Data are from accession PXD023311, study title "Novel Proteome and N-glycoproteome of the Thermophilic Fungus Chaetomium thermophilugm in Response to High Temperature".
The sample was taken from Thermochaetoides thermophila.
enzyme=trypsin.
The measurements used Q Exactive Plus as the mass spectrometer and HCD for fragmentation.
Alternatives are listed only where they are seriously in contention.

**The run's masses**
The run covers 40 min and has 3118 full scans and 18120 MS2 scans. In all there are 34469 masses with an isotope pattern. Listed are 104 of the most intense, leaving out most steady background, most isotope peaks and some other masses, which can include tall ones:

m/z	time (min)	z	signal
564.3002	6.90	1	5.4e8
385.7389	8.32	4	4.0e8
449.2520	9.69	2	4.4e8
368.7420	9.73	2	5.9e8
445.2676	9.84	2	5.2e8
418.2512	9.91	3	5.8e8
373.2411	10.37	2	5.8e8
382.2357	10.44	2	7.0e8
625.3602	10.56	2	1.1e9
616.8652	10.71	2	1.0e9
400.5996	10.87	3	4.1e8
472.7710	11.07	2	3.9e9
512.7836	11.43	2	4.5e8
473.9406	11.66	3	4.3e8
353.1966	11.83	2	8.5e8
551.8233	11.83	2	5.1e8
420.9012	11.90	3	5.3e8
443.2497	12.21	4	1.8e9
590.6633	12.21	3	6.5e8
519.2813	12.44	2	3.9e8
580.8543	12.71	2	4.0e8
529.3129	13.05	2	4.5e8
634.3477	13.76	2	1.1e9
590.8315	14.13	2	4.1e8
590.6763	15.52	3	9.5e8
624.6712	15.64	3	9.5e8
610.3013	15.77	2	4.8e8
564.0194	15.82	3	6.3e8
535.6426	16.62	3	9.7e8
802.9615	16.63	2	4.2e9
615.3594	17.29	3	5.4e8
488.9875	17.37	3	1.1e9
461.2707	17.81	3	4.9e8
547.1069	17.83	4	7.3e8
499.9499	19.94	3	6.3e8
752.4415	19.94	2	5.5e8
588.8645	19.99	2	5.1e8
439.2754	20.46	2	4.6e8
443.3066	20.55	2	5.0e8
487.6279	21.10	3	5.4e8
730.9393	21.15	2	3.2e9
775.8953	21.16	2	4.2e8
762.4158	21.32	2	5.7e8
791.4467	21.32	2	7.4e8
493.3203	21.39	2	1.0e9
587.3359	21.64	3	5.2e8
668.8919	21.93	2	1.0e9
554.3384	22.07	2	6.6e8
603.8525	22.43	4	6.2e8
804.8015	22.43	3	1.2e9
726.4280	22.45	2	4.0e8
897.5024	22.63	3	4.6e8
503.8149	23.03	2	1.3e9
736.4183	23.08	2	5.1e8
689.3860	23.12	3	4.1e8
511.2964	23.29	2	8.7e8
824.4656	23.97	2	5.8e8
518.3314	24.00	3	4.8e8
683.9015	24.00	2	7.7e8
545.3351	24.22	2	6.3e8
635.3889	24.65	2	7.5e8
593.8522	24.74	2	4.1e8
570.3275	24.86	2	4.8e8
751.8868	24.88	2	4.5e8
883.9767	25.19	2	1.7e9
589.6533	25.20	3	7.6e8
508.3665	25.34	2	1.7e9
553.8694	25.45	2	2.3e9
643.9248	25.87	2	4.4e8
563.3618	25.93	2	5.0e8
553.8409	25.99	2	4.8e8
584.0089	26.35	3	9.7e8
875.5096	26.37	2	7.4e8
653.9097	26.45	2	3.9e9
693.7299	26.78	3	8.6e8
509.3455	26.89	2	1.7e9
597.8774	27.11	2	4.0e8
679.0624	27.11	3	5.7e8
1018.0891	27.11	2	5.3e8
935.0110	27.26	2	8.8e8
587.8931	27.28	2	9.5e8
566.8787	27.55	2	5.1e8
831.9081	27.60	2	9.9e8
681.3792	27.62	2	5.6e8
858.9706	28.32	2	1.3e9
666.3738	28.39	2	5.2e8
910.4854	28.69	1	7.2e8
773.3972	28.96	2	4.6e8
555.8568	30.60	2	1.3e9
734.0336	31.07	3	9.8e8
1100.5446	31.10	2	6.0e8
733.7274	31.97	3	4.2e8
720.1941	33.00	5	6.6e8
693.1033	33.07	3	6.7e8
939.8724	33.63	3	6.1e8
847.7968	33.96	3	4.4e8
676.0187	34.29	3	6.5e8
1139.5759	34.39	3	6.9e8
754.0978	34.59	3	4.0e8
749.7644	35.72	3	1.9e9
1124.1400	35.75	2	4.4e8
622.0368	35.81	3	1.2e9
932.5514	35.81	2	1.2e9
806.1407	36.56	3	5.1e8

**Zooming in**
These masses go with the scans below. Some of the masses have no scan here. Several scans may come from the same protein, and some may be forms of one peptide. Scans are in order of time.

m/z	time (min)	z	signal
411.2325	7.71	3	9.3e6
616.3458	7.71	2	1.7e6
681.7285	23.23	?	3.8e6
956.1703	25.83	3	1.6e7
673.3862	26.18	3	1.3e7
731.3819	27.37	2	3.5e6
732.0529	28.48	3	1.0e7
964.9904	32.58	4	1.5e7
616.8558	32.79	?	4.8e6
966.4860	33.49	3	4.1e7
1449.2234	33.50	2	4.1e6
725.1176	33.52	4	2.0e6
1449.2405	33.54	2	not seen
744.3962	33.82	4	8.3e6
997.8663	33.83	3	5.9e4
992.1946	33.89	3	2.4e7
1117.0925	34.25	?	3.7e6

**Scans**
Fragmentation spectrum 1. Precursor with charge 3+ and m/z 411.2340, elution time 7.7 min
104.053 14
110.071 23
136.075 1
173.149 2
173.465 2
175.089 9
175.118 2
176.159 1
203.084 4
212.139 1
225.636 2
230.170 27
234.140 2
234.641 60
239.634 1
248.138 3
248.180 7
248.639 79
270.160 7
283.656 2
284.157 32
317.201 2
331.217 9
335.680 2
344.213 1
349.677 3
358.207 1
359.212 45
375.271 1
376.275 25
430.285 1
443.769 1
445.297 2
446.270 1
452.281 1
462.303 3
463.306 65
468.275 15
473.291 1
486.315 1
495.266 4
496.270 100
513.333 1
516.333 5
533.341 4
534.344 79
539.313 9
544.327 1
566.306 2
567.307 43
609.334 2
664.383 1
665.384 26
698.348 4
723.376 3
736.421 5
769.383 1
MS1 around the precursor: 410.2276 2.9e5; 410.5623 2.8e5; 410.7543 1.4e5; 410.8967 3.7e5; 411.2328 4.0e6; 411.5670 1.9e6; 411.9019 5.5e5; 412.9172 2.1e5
Explained peaks: y1 (376.28) | y2 (463.31) | y3 (534.34) | y4 (665.38) | y5 (736.42) | b1 (359.21) | b2 (496.27) | b2 2+ (248.64) | b3 (567.31) | b3 2+ (284.16) | b4 (698.35) | b4 2+ (349.68) | b5 (769.38) | y2-H2O (445.30) | y3-H2O (516.33) | b2-H2O 2+ (239.63) | a1 (331.22) | a2 (468.28) | a3 (539.31) | internal AM-CO (175.09) | internal AM (203.08) | imm M (104.05) | imm H (110.07) | tag ion (230.17)
Peptide call: [TMT6plex]-EHAMASK[TMT6plex] [very high]
Source protein: 3-hydroxyisobutyryl-CoA hydrolase (CTHT_0061360, G0SFA5, Chaetomium thermophilum)

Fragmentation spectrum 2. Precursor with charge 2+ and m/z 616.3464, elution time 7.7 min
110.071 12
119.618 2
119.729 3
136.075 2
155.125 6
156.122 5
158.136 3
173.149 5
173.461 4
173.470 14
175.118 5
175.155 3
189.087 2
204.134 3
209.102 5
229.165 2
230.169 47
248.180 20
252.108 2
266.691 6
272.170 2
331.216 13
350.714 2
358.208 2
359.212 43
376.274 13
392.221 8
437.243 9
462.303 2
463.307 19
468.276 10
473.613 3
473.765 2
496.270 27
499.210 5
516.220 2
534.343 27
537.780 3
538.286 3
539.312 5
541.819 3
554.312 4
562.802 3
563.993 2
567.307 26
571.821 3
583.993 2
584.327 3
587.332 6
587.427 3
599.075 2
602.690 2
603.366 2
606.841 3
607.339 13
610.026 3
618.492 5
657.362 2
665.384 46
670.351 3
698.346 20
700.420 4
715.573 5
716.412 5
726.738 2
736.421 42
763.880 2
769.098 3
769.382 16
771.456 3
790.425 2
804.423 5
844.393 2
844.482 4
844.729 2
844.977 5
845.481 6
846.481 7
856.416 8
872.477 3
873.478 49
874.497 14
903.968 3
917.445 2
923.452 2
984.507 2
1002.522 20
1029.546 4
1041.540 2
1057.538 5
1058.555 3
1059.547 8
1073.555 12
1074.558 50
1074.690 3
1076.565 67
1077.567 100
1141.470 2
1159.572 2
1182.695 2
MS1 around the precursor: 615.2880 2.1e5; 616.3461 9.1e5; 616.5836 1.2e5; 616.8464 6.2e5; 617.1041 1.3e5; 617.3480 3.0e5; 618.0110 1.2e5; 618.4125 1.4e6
Same neutral mass as scan 1, in a different charge state and at about the same time. The peaks in common include that scan's b3, b4, b5, y1, y2, y3, y4 and y5.
Explained peaks: y1 (376.27) | y2 (463.31) | y3 (534.34) | y4 (665.38) | y5 (736.42) | y6 (873.48) | y6 2+ (437.24) | b1 (359.21) | b2 (496.27) | b3 (567.31) | b4 (698.35) | b5 (769.38) | b6 (856.42) | a1 (331.22) | a2 (468.28) | a3 (539.31) | a4 (670.35) | prec-H2O 2+ (607.34) | internal HA (209.10) | imm H (110.07) | tag ion (230.17)
Peptide call: [TMT6plex]-EHAMASK[TMT6plex] [very high]
Source protein: 3-hydroxyisobutyryl-CoA hydrolase (CTHT_0061360, G0SFA5, Chaetomium thermophilum)

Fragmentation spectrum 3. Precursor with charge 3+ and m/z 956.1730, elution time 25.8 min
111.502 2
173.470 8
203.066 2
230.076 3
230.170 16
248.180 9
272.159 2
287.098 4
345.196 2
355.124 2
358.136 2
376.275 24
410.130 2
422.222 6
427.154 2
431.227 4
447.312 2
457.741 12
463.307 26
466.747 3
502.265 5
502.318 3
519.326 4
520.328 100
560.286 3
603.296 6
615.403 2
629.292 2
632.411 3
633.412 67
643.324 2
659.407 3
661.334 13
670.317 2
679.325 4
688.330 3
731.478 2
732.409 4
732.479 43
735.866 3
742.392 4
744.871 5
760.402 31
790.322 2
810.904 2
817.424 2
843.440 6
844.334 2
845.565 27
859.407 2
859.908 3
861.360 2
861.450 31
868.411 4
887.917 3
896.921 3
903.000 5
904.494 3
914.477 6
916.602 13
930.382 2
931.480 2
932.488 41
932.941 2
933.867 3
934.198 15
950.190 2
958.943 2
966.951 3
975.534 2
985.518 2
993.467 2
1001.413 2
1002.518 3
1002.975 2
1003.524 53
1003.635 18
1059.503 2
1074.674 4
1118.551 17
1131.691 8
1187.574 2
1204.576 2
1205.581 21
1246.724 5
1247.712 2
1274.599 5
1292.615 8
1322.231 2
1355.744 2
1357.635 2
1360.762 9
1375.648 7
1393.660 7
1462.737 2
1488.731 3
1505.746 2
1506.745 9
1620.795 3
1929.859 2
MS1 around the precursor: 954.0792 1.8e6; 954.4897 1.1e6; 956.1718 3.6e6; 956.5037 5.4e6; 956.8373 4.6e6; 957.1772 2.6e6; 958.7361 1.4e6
Explained peaks: y1 (376.28) | y2 (463.31) | y3 (520.33) | y4 (633.41) | y5 (732.48) | y6 (845.57) | y7 (916.60) | y8 (1003.64) | y8 2+ (502.32) | y9 (1074.67) | y10 (1131.69) | y11 (1246.72) | y12 (1360.76) | b1 (345.20) | b4 (560.29) | b5 (661.33) | b6 (760.40) | b7 (861.45) | b8 (932.49) | b9 (1003.52) | b10 (1118.55) | b11 (1205.58) | b12 (1292.62) | b13 (1393.66) | b14 (1506.75) | b15 (1620.80) | y4-H2O (615.40) | b5-H2O (643.32) | b6-H2O (742.39) | b7-H2O (843.44) | b8-H2O (914.48) | b9-H2O (985.52) | b11-H2O (1187.57) | b12-H2O (1274.60) | b13-H2O (1375.65) | b14-H2O (1488.73) | a6 (732.41) | a8 (904.49) | a9 (975.53) | internal N[Deamidated]S (203.07) | internal ND (230.08) | internal VTA (272.16) | internal NDG (287.10) | internal NDGA (358.14) | tag ion (230.17)
Peptide call: [TMT6plex]-DGTGTVTAAN[Deamidated]SSTLNDGASALVLGSK[TMT6plex] [very high]
Source protein: acetyl-CoA C-acetyltransferase (CTHT_0034340, G0S665, Chaetomium thermophilum)

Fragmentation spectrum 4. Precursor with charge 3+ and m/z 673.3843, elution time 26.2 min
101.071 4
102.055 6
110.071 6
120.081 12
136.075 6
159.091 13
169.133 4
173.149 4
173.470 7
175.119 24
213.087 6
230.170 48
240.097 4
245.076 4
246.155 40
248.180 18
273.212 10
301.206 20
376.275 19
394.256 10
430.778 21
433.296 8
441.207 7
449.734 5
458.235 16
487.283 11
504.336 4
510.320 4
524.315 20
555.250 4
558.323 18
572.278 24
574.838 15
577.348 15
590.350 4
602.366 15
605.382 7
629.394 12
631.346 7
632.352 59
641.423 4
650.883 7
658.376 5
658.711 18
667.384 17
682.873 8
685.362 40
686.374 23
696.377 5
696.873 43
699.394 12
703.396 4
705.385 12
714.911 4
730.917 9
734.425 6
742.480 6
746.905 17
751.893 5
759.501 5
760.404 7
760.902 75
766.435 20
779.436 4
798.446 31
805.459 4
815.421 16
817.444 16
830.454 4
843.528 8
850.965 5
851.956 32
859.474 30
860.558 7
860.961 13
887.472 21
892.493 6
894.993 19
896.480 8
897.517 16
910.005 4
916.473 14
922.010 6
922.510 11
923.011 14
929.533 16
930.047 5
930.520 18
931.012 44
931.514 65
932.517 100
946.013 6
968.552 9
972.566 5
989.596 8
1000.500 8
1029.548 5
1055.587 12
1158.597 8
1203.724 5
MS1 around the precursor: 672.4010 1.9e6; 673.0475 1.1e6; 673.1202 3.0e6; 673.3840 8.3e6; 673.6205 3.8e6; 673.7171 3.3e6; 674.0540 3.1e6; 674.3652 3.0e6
Explained peaks: y1 (175.12) | y4 (759.50) | y5 (860.56) | y5 2+ (430.78) | y6 (989.60) | y8 (1203.72) | y8 2+ (602.37) | y10 2+ (730.92) | y11 2+ (766.44) | y12 2+ (859.47) | b1 (301.21) | b2 (487.28) | b3 (558.32) | b4 (686.37) | b5 (815.42) | b6 (916.47) | b7 (1029.55) | b8 (1158.60) | b12 2+ (922.51) | y3-NH3 (629.39) | y4-NH3 (742.48) | y5-NH3 (843.53) | y6-NH3 (972.57) | y9-NH3 2+ (658.38) | y12-NH3 2+ (850.97) | a1 (273.21) | prec-H2O 3+ (667.38) | imm Q (101.07) | imm E (102.06) | imm W (159.09) | tag ion (230.17) | b12 2+ iso1 (923.01)
Peptide call: [TMT6plex]-AWAQETLETLNK[TMT6plex]R [very high]
Source protein: 3-hydroxyisobutyryl-CoA hydrolase (CTHT_0061360, G0SFA5, Chaetomium thermophilum)
Apparently also in the isolation window: [TMT6plex]-EK[TMT6plex]APYTDEQLSAVLLNPDAR, charge 4, m/z 672.87; its peaks: y2 (246.16) | y4 (458.24) | y5 (572.28) | y6 (685.36) | y7 (798.45) | y8 (897.52) | y9 (968.55) | y10 (1055.59)

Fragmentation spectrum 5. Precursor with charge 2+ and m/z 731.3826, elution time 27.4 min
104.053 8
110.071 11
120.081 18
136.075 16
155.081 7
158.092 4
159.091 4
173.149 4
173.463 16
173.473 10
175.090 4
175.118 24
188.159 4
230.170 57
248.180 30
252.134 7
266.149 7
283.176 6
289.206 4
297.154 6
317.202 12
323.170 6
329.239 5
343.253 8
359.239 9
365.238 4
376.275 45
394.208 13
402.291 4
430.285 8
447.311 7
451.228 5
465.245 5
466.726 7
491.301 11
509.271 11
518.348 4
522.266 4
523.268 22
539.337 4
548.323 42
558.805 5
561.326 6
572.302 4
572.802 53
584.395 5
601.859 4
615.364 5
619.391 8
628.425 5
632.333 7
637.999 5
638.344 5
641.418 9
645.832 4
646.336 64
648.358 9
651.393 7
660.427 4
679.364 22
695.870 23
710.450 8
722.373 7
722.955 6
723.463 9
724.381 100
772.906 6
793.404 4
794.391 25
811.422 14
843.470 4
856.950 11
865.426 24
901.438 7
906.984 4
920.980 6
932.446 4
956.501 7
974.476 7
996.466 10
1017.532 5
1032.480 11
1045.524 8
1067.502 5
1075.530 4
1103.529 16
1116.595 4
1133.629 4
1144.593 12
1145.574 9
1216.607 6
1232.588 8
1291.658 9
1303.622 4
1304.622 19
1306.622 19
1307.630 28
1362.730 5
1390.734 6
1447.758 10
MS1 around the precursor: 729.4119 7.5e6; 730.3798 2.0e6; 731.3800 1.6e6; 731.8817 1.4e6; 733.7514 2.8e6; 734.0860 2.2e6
Explained peaks: y1 (175.12) | y3 (359.24) | y7 (901.44) | y7 2+ (451.23) | y8 (1032.48) | y9 (1145.57) | b1 (317.20) | b2 (430.29) | b3 (561.33) | b4 (648.36) | b5 (811.42) | b6 (974.48) | b7 (1103.53) | b8 (1216.61) | y1-NH3 (158.09) | b5-H2O (793.40) | a1 (289.21) | a2 (402.29) | a7 (1075.53) | prec-H2O 2+ (722.37) | imm M (104.05) | imm Y (136.08) | tag ion (230.17)
Peptide call: [TMT6plex]-SIMSYYELAR [very high]
Source protein: Trafficking protein particle complex subunit 12 (CTHT_0035990, G0S734, Chaetomium thermophilum)

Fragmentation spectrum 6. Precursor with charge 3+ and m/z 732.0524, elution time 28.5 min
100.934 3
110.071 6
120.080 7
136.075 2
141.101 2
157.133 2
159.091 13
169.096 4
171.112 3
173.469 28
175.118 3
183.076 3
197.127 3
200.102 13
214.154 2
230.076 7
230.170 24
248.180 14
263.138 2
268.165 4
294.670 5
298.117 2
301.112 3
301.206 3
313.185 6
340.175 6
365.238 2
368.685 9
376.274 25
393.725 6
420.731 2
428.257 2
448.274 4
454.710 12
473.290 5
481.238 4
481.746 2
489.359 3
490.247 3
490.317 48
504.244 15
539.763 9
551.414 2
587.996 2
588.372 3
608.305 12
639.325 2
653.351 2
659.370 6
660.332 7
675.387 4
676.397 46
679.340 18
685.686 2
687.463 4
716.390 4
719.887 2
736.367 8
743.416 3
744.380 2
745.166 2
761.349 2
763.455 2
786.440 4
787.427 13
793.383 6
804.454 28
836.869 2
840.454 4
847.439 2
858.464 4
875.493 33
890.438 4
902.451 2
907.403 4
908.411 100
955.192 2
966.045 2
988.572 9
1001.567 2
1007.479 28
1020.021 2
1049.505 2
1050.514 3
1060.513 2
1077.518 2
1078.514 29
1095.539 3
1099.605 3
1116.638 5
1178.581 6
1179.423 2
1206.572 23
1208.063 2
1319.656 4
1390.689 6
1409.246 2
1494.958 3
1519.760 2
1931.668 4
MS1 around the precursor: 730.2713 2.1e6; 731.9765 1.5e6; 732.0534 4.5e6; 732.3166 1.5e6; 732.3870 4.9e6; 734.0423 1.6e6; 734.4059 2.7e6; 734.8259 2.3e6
Explained peaks: y1 (376.27) | y2 (490.32) | y3 (676.40) | y4 (804.45) | y5 (875.49) | y6 (988.57) | y7 (1116.64) | b1 (301.21) | b2 (448.27) | b3 (608.31) | b4 (679.34) | b5 (736.37) | b6 (793.38) | b7 (908.41) | b8 (1007.48) | b9 (1078.51) | b10 (1206.57) | b11 (1319.66) | b12 (1390.69) | y2-NH3 (473.29) | y3-NH3 (659.37) | y4-H2O (786.44) | y4-NH3 (787.43) | y5-NH3 (858.46) | y7-NH3 (1099.61) | b9-H2O (1060.51) | a9 (1050.51) | a10 (1178.58) | internal VA (171.11) | internal AQ (200.10) | internal GGD (230.08) | internal AGGD (301.11) | internal AQL (313.19) | imm F (120.08) | imm W (159.09) | tag ion (230.17)
Peptide call: [TMT6plex]-AFC[Carbamidomethyl]AGGDVAQLAQWNK[TMT6plex] [very high]
Source protein: 3-hydroxyisobutyryl-CoA hydrolase (CTHT_0061360, G0SFA5, Chaetomium thermophilum)

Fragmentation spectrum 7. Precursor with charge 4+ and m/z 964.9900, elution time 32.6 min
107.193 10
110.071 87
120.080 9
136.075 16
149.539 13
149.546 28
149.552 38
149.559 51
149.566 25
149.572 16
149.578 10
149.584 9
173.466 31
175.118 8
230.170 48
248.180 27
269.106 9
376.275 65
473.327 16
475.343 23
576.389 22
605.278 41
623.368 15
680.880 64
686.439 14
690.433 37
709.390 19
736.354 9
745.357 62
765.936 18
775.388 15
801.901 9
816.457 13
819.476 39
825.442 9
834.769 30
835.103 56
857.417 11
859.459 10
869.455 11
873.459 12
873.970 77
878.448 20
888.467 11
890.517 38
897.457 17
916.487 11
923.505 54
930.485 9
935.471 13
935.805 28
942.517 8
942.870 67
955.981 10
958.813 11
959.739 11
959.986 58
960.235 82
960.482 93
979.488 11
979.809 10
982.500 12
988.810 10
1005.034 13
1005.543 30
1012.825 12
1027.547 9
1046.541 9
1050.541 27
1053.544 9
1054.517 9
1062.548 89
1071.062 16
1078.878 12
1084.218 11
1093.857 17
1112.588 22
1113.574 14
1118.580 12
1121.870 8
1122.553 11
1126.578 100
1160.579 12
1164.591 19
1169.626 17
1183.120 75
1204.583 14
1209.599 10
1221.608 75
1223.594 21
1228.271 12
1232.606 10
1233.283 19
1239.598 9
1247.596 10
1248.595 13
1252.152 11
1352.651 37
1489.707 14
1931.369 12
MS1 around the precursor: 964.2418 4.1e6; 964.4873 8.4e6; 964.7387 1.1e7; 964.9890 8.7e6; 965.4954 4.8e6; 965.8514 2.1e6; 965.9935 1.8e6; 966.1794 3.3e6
Explained peaks: y1 (376.28) | y2 (475.34) | y3 (576.39) | y4 (690.43) | y5 (819.48) | y6 (890.52) | y7 (1050.54) | y8 (1164.59) | y9 (1221.61) | y10 (1352.65) | y11 (1489.71) | y11 2+ (745.36) | y12 2+ (801.90) | y16 2+ (1054.52) | y20 2+ (1247.60) | b3 (605.28) | b5 (775.39) | b6 (888.47) | b7 2+ (623.37) | b8 2+ (680.88) | b9 2+ (709.39) | b10 2+ (765.94) | b11 2+ (816.46) | b12 2+ (873.97) | b13 2+ (923.51) | b14 2+ (1005.03) | b15 2+ (1062.55) | b16 2+ (1126.58) | b17 2+ (1183.12) | b18 3+ (834.77) | b19 3+ (878.45) | b20 3+ (897.46) | b21 3+ (935.47) | b22 3+ (988.81) | y9-NH3 (1204.58) | y11-H2O 2+ (736.35) | y13-NH3 2+ (857.42) | b15-H2O 2+ (1053.54) | prec-H2O 4+ (959.74) | prec-NH3 4+ (959.99) | internal HM (269.11) | imm H (110.07) | imm Y (136.08) | tag ion (230.17) | b18 3+ iso1 (835.10) | b21 3+ iso1 (935.81) | prec-NH3 4+ iso1 (960.24) | prec-NH3 4+ iso2 (960.48) | b14 2+ iso1 (1005.54)
Peptide call: [TMT6plex]-MEDGLIK[TMT6plex]DGLTDVYDQIHMGNC[Carbamidomethyl]AENTVK[TMT6plex] at M+3 [very high]
Source protein: acetyl-CoA C-acetyltransferase (CTHT_0034340, G0S665, Chaetomium thermophilum)

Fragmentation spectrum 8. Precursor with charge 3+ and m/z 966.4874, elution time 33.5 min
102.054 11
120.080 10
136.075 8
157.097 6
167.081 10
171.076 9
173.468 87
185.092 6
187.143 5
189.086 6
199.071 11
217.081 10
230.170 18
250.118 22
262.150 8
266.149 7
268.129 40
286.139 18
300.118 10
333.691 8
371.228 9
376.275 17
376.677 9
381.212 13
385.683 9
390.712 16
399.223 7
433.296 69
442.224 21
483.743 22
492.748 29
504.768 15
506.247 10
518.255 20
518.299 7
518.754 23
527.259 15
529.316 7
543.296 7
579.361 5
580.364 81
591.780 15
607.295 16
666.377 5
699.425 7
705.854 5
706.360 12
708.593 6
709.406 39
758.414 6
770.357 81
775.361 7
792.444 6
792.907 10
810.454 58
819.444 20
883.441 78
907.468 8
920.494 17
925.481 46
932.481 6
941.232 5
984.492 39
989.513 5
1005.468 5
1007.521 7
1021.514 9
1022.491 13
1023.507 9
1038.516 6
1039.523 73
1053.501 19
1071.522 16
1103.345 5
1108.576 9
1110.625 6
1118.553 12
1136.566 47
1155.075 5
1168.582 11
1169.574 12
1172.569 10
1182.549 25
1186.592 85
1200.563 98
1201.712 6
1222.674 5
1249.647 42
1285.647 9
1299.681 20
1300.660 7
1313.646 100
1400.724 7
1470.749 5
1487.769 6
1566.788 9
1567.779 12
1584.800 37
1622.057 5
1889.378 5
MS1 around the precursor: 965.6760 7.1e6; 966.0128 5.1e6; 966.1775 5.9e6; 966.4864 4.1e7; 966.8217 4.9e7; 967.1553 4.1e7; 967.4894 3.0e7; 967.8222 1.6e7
Explained peaks: y1 (376.28) | y2 (433.30) | y3 (580.36) | y4 (709.41) | y5 (810.45) | y6 (925.48) | y7 (1039.52) | y8 (1186.59) | y9 (1299.68) | y10 (1400.72) | y12 (1584.80) | y12 2+ (792.91) | b2 (506.25) | b3 (607.30) | b4 (770.36) | b5 (883.44) | b6 (984.49) | b7 (1071.52) | b8 (1200.56) | b9 (1313.65) | y5-H2O (792.44) | y6-H2O (907.47) | y7-H2O (1021.51) | y7-NH3 (1022.49) | y8-H2O (1168.58) | y8-NH3 (1169.57) | y12-H2O (1566.79) | y12-NH3 (1567.78) | b3-CH4SO (543.30) | b4-CH4SO (706.36) | b5-CH4SO (819.44) | b6-CH4SO (920.49) | b7-CH4SO (1007.52) | b7-H2O (1053.50) | b8-CH4SO (1136.57) | b8-H2O (1182.55) | b9-CH4SO (1249.65) | a8 (1172.57) | a9 (1285.65) | internal PS-CO (157.10) | internal PS-H2O (167.08) | internal TS-H2O (171.08) | internal PS (185.09) | internal TS (189.09) | internal SE-H2O (199.07) | internal SE (217.08) | internal PST-H2O (268.13) | internal PST (286.14) | internal LPST (399.22) | imm E (102.05) | imm F (120.08) | imm Y (136.08) | tag ion (230.17)
Peptide call: [TMT6plex]-M[Oxidation]ETYLTSELPSTLFNDTEFGK[TMT6plex] [very high]
Source protein: S-formylglutathione hydrolase (CTHT_0070110, G0SHI2, Chaetomium thermophilum)

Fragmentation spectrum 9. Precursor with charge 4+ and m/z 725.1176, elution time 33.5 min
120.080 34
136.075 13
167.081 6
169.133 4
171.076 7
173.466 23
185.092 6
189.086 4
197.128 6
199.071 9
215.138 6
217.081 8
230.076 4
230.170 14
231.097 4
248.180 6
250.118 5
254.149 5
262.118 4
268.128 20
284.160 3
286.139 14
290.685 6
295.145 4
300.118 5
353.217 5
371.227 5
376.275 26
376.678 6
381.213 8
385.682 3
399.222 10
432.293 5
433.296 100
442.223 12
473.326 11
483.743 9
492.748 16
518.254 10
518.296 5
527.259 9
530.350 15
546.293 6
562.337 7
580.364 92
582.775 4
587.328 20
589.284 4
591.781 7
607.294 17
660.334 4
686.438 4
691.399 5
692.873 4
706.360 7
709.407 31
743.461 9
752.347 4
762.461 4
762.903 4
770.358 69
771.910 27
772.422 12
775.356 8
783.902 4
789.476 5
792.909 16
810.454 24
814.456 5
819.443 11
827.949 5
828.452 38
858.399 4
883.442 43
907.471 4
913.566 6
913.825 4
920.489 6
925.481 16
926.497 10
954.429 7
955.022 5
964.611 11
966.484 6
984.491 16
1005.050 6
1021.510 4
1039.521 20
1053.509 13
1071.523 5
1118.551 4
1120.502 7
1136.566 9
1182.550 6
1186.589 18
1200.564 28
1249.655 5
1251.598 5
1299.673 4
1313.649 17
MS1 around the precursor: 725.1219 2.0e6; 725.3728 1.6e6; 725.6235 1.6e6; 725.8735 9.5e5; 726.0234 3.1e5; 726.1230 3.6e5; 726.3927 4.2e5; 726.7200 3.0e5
The same neutral mass as scan 8, at another charge and at about the same time. Recurring here: scan 8's y3, y4, y5, y6, y7, y8, y9 and y12 2+.
Explained peaks: y1 (376.28) | y2 (433.30) | y3 (580.36) | y3 2+ (290.69) | y4 (709.41) | y5 (810.45) | y6 (925.48) | y7 (1039.52) | y8 (1186.59) | y9 (1299.67) | y12 2+ (792.91) | b3 (607.29) | b4 (770.36) | b5 (883.44) | b6 (984.49) | b7 (1071.52) | b8 (1200.56) | b9 (1313.65) | y4-H2O (691.40) | y6-H2O (907.47) | y7-H2O (1021.51) | y12-H2O 2+ (783.90) | b3-H2O (589.28) | b4-CH4SO (706.36) | b4-H2O (752.35) | b5-CH4SO (819.44) | b6-CH4SO (920.49) | b6-H2O (966.48) | b7-H2O (1053.51) | b8-CH4SO (1136.57) | b8-H2O (1182.55) | b9-CH4SO (1249.66) | internal PS-H2O (167.08) | internal TS-H2O (171.08) | internal PS (185.09) | internal TS (189.09) | internal LT-H2O (197.13) | internal SE-H2O (199.07) | internal LT (215.14) | internal SE (217.08) | internal ND (230.08) | internal ET (231.10) | internal FN (262.12) | internal PST-H2O (268.13) | internal PST (286.14) | internal LPST (399.22) | internal PSTLF (546.29) | internal PSTLFN (660.33) | imm F (120.08) | imm Y (136.08) | tag ion (230.17)
Peptide call: [TMT6plex]-M[Oxidation]ETYLTSELPSTLFNDTEFGK[TMT6plex] [very high]
Source protein: S-formylglutathione hydrolase (CTHT_0070110, G0SHI2, Chaetomium thermophilum)

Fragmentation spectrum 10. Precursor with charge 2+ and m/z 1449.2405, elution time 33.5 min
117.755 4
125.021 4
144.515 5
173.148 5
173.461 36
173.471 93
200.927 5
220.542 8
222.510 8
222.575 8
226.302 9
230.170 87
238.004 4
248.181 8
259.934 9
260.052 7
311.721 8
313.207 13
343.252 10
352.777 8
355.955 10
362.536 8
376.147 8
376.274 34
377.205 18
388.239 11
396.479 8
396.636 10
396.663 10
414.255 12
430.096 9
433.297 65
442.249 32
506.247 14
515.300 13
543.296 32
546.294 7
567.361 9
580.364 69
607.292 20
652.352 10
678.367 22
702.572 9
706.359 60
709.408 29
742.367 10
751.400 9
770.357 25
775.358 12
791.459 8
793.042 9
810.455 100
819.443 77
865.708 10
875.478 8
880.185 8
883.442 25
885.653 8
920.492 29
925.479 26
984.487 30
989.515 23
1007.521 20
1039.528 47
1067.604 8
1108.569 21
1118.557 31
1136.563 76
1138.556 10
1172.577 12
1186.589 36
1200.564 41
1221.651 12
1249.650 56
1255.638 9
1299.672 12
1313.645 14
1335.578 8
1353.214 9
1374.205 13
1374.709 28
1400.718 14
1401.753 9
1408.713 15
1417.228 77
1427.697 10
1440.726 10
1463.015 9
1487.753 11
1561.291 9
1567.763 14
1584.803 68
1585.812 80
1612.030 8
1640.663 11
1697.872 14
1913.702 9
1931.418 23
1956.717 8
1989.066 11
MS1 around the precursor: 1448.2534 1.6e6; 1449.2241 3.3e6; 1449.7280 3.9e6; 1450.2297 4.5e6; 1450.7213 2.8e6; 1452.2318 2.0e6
Same neutral mass as scan 9, in a different charge state and at about the same time. Shared peaks include scan 9's y2, y3, y4, y5, y6, y7, y8 and y9.
Explained peaks: y1 (376.27) | y2 (433.30) | y3 (580.36) | y4 (709.41) | y5 (810.46) | y6 (925.48) | y7 (1039.53) | y8 (1186.59) | y9 (1299.67) | y10 (1400.72) | y11 (1487.75) | y12 (1584.80) | y13 (1697.87) | b1 (377.21) | b2 (506.25) | b3 (607.29) | b4 (770.36) | b5 (883.44) | b6 (984.49) | b8 (1200.56) | b9 (1313.65) | y12-NH3 (1567.76) | b2-CH4SO (442.25) | b3-CH4SO (543.30) | b4-CH4SO (706.36) | b5-CH4SO (819.44) | b6-CH4SO (920.49) | b7-CH4SO (1007.52) | b8-CH4SO (1136.56) | b9-CH4SO (1249.65) | prec-CH4SO 2+ (1417.23) | prec-NH3 2+ (1440.73) | internal PSTLF (546.29) | tag ion (230.17) | y12 iso1 (1585.81)
Peptide call: [TMT6plex]-M[Oxidation]ETYLTSELPSTLFNDTEFGK[TMT6plex] [high]
Source protein: S-formylglutathione hydrolase (CTHT_0070110, G0SHI2, Chaetomium thermophilum)

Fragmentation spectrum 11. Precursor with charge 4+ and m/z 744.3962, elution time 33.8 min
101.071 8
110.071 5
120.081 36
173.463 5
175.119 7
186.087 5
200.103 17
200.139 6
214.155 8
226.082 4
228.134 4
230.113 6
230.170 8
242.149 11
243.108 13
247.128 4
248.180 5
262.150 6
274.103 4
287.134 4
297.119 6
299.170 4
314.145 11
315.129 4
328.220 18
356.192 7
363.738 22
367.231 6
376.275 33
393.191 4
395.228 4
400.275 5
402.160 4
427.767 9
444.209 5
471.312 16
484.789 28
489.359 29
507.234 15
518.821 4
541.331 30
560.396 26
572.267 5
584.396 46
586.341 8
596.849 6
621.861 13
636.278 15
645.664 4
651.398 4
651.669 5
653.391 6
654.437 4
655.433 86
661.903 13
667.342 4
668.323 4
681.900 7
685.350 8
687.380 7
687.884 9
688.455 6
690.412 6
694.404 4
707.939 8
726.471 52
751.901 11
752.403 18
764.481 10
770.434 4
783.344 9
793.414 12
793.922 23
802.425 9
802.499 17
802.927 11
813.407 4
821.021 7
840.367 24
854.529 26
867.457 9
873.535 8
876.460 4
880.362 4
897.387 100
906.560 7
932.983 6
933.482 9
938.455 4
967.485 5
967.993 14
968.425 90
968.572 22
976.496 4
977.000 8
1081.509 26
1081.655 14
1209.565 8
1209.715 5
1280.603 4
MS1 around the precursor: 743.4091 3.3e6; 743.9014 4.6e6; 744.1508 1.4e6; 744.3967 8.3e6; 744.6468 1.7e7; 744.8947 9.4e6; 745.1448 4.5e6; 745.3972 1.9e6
Explained peaks: y1 (175.12) | y2 (262.15) | y3 (393.19) | y4 (507.23) | y5 (636.28) | y6 (783.34) | y7 (840.37) | y8 (897.39) | y9 (968.43) | y10 (1081.51) | y11 (1209.57) | y12 (1280.60) | b2 (400.28) | b3 (471.31) | b4 (584.40) | b5 (655.43) | b6 (726.47) | b7 (854.53) | b8 (968.57) | b9 (1081.66) | b10 (1209.72) | y8-NH3 (880.36) | y18-H2O 2+ (938.46) | internal AGG (186.09) | internal AQ (200.10) | internal NI-CO (200.14) | internal IQ-CO (214.16) | internal NI (228.13) | internal IQ (242.15) | internal QN (243.11) | internal SDA (274.10) | internal QLG (299.17) | internal AQN (314.15) | internal DAQ (315.13) | internal QNI (356.19) | internal SDAQ (402.16) | imm Q (101.07) | imm F (120.08) | tag ion (230.17)
Peptide call: [TMT6plex]-AVALAAQNIQLGLSDAQIAGGFENMSR [very high]
Source protein: acetyl-CoA C-acetyltransferase (CTHT_0034340, G0S665, Chaetomium thermophilum)
Apparently also in the isolation window: [TMT6plex]-HVVEVLHQAMETFNSFAGGQALK[TMT6plex], charge 4, m/z 743.65; its peaks: y1 (376.28) | y2 (489.36) | y3 (560.40) | y4 (688.46) | b4 (694.40) | y6 (802.50) | y7 (873.54) | b6 (906.56)

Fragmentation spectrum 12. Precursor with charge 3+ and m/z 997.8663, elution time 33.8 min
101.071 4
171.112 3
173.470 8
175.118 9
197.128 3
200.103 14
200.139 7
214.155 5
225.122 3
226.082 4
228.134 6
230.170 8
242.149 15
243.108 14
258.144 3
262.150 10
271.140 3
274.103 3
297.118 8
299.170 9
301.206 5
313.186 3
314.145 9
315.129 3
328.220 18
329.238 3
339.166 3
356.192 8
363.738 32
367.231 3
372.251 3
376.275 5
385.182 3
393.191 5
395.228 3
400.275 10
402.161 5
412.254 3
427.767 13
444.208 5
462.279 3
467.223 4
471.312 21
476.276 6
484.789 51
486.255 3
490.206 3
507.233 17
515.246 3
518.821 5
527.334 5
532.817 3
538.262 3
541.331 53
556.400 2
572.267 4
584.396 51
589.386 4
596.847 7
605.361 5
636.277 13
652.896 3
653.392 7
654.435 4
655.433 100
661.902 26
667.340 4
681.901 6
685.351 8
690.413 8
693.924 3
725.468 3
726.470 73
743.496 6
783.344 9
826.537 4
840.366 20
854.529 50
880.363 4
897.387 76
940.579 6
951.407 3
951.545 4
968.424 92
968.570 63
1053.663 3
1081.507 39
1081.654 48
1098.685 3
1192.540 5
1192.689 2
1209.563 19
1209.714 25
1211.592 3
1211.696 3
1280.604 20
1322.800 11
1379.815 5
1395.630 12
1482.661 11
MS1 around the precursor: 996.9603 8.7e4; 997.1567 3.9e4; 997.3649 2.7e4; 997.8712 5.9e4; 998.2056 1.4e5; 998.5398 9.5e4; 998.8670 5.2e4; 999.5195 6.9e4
Explained peaks: y1 (175.12) | y2 (262.15) | b1 (301.21) | b2 (400.28) | b3 (471.31) | b4 (584.40) | b5 (655.43) | b6 (726.47) | b7 (854.53) | b8 (968.57) | b9 (1081.65) | b10 (1209.71) | b11 (1322.80) | b12 (1379.82) | b8-NH3 (951.55) | b10-NH3 (1192.69) | a4 (556.40) | a7 (826.54) | a8 (940.58) | a9 (1053.66) | internal IAG (242.15) | internal GLS (258.14) | internal AAQ (271.14) | internal SDA (274.10) | internal QLG (299.17) | internal AQI (313.19) | internal AQN (314.15) | internal DAQ (315.13) | internal QNI (356.19) | internal AAQN (385.18) | internal SDAQ (402.16) | internal IQLG (412.25) | imm Q (101.07) | tag ion (230.17)
Peptide call: [TMT6plex]-AVALAAQNIQLGLSDAQIAGGFENM[Oxidation]SR at M+1 [high]
Source protein: acetyl-CoA C-acetyltransferase (CTHT_0034340, G0S665, Chaetomium thermophilum)

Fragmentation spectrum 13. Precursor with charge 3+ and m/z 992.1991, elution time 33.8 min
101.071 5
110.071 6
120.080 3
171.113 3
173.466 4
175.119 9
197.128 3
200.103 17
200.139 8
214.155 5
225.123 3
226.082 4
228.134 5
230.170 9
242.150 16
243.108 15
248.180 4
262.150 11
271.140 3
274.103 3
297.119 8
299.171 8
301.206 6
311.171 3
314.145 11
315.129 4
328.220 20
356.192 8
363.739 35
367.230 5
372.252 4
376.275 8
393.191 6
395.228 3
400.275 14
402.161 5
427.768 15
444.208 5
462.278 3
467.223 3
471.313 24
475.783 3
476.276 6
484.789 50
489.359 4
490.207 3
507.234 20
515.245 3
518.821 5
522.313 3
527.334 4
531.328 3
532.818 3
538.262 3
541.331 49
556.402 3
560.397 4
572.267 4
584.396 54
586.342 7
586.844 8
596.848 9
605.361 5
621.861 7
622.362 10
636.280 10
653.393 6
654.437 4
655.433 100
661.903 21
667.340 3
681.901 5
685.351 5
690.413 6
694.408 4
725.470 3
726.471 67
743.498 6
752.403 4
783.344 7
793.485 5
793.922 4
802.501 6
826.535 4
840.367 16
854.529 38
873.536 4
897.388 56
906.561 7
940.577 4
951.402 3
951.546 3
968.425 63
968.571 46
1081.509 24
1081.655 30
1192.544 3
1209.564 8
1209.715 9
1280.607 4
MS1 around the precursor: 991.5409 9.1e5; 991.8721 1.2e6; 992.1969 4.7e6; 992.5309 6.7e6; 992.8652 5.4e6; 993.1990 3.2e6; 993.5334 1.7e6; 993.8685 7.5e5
Same neutral mass as scan 11, at another charge and at about the same time. Recurring here: that scan's y5, y6, y7, y8, y9, y10, y11 and y12.
Explained peaks: y1 (175.12) | y2 (262.15) | y3 (393.19) | y4 (507.23) | y5 (636.28) | y6 (783.34) | y7 (840.37) | y8 (897.39) | y9 (968.43) | y10 (1081.51) | y11 (1209.56) | y12 (1280.61) | b1 (301.21) | b2 (400.28) | b3 (471.31) | b4 (584.40) | b5 (655.43) | b6 (726.47) | b7 (854.53) | b8 (968.57) | b9 (1081.66) | b10 (1209.72) | y4-NH3 (490.21) | y9-NH3 (951.40) | y11-NH3 (1192.54) | b8-NH3 (951.55) | a4 (556.40) | a7 (826.54) | a8 (940.58) | internal VA (171.11) | internal AQ (200.10) | internal NI-CO (200.14) | internal IQ-CO (214.16) | internal NI (228.13) | internal IQ (242.15) | internal QN (243.11) | internal AAQ (271.14) | internal SDA (274.10) | internal QLG (299.17) | internal AQN (314.15) | internal DAQ (315.13) | internal QNI (356.19) | internal SDAQ (402.16) | imm Q (101.07) | imm F (120.08) | tag ion (230.17)
Peptide call: [TMT6plex]-AVALAAQNIQLGLSDAQIAGGFENMSR [high]
Source protein: acetyl-CoA C-acetyltransferase (CTHT_0034340, G0S665, Chaetomium thermophilum)

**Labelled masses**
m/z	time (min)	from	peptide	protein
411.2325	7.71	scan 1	[TMT6plex]-EHAMASK[TMT6plex]	3-hydroxyisobutyryl-CoA hydrolase (G0SFA5)
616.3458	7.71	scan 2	[TMT6plex]-EHAMASK[TMT6plex]	3-hydroxyisobutyryl-CoA hydrolase (G0SFA5)
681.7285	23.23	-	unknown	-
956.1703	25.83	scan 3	[TMT6plex]-DGTGTVTAAN[Deamidated]SSTLNDGASALVLGSK[TMT6plex]	acetyl-CoA C-acetyltransferase (G0S665)
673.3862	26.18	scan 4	[TMT6plex]-AWAQETLETLNK[TMT6plex]R	3-hydroxyisobutyryl-CoA hydrolase (G0SFA5)
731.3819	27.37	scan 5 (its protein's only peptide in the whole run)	[TMT6plex]-SIMSYYELAR	Trafficking protein particle complex subunit 12 (G0S734) (rests on one peptide)
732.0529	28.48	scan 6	[TMT6plex]-AFC[Carbamidomethyl]AGGDVAQLAQWNK[TMT6plex]	3-hydroxyisobutyryl-CoA hydrolase (G0SFA5)
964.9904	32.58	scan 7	[TMT6plex]-MEDGLIK[TMT6plex]DGLTDVYDQIHMGNC[Carbamidomethyl]AENTVK[TMT6plex] at M+3	acetyl-CoA C-acetyltransferase (G0S665)
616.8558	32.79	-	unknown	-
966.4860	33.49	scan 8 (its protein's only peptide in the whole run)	[TMT6plex]-M[Oxidation]ETYLTSELPSTLFNDTEFGK[TMT6plex]	S-formylglutathione hydrolase (G0SHI2) (rests on one peptide)
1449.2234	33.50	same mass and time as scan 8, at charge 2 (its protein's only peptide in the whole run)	[TMT6plex]-M[Oxidation]ETYLTSELPSTLFNDTEFGK[TMT6plex]	S-formylglutathione hydrolase (G0SHI2) (rests on one peptide)
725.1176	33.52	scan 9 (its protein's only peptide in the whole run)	[TMT6plex]-M[Oxidation]ETYLTSELPSTLFNDTEFGK[TMT6plex]	S-formylglutathione hydrolase (G0SHI2) (rests on one peptide)
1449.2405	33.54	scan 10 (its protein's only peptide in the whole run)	[TMT6plex]-M[Oxidation]ETYLTSELPSTLFNDTEFGK[TMT6plex]	S-formylglutathione hydrolase (G0SHI2) (rests on one peptide)
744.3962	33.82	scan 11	[TMT6plex]-AVALAAQNIQLGLSDAQIAGGFENMSR	acetyl-CoA C-acetyltransferase (G0S665)
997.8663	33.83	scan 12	[TMT6plex]-AVALAAQNIQLGLSDAQIAGGFENM[Oxidation]SR at M+1	acetyl-CoA C-acetyltransferase (G0S665)
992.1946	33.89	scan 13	[TMT6plex]-AVALAAQNIQLGLSDAQIAGGFENMSR	acetyl-CoA C-acetyltransferase (G0S665)
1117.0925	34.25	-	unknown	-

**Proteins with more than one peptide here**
- Scans 1, 2, 4 and 6: 3 peptides of 3-hydroxyisobutyryl-CoA hydrolase (CTHT_0061360, G0SFA5, Chaetomium thermophilum). These scans cover residues 132-147, 341-353 and 380-386 of its 515 residues.
- Scans 3, 7, 11, 12 and 13: 3 peptides of acetyl-CoA C-acetyltransferase (CTHT_0034340, G0S665, Chaetomium thermophilum). These scans cover residues 126-152, 171-198 and 269-294 of its 428 residues.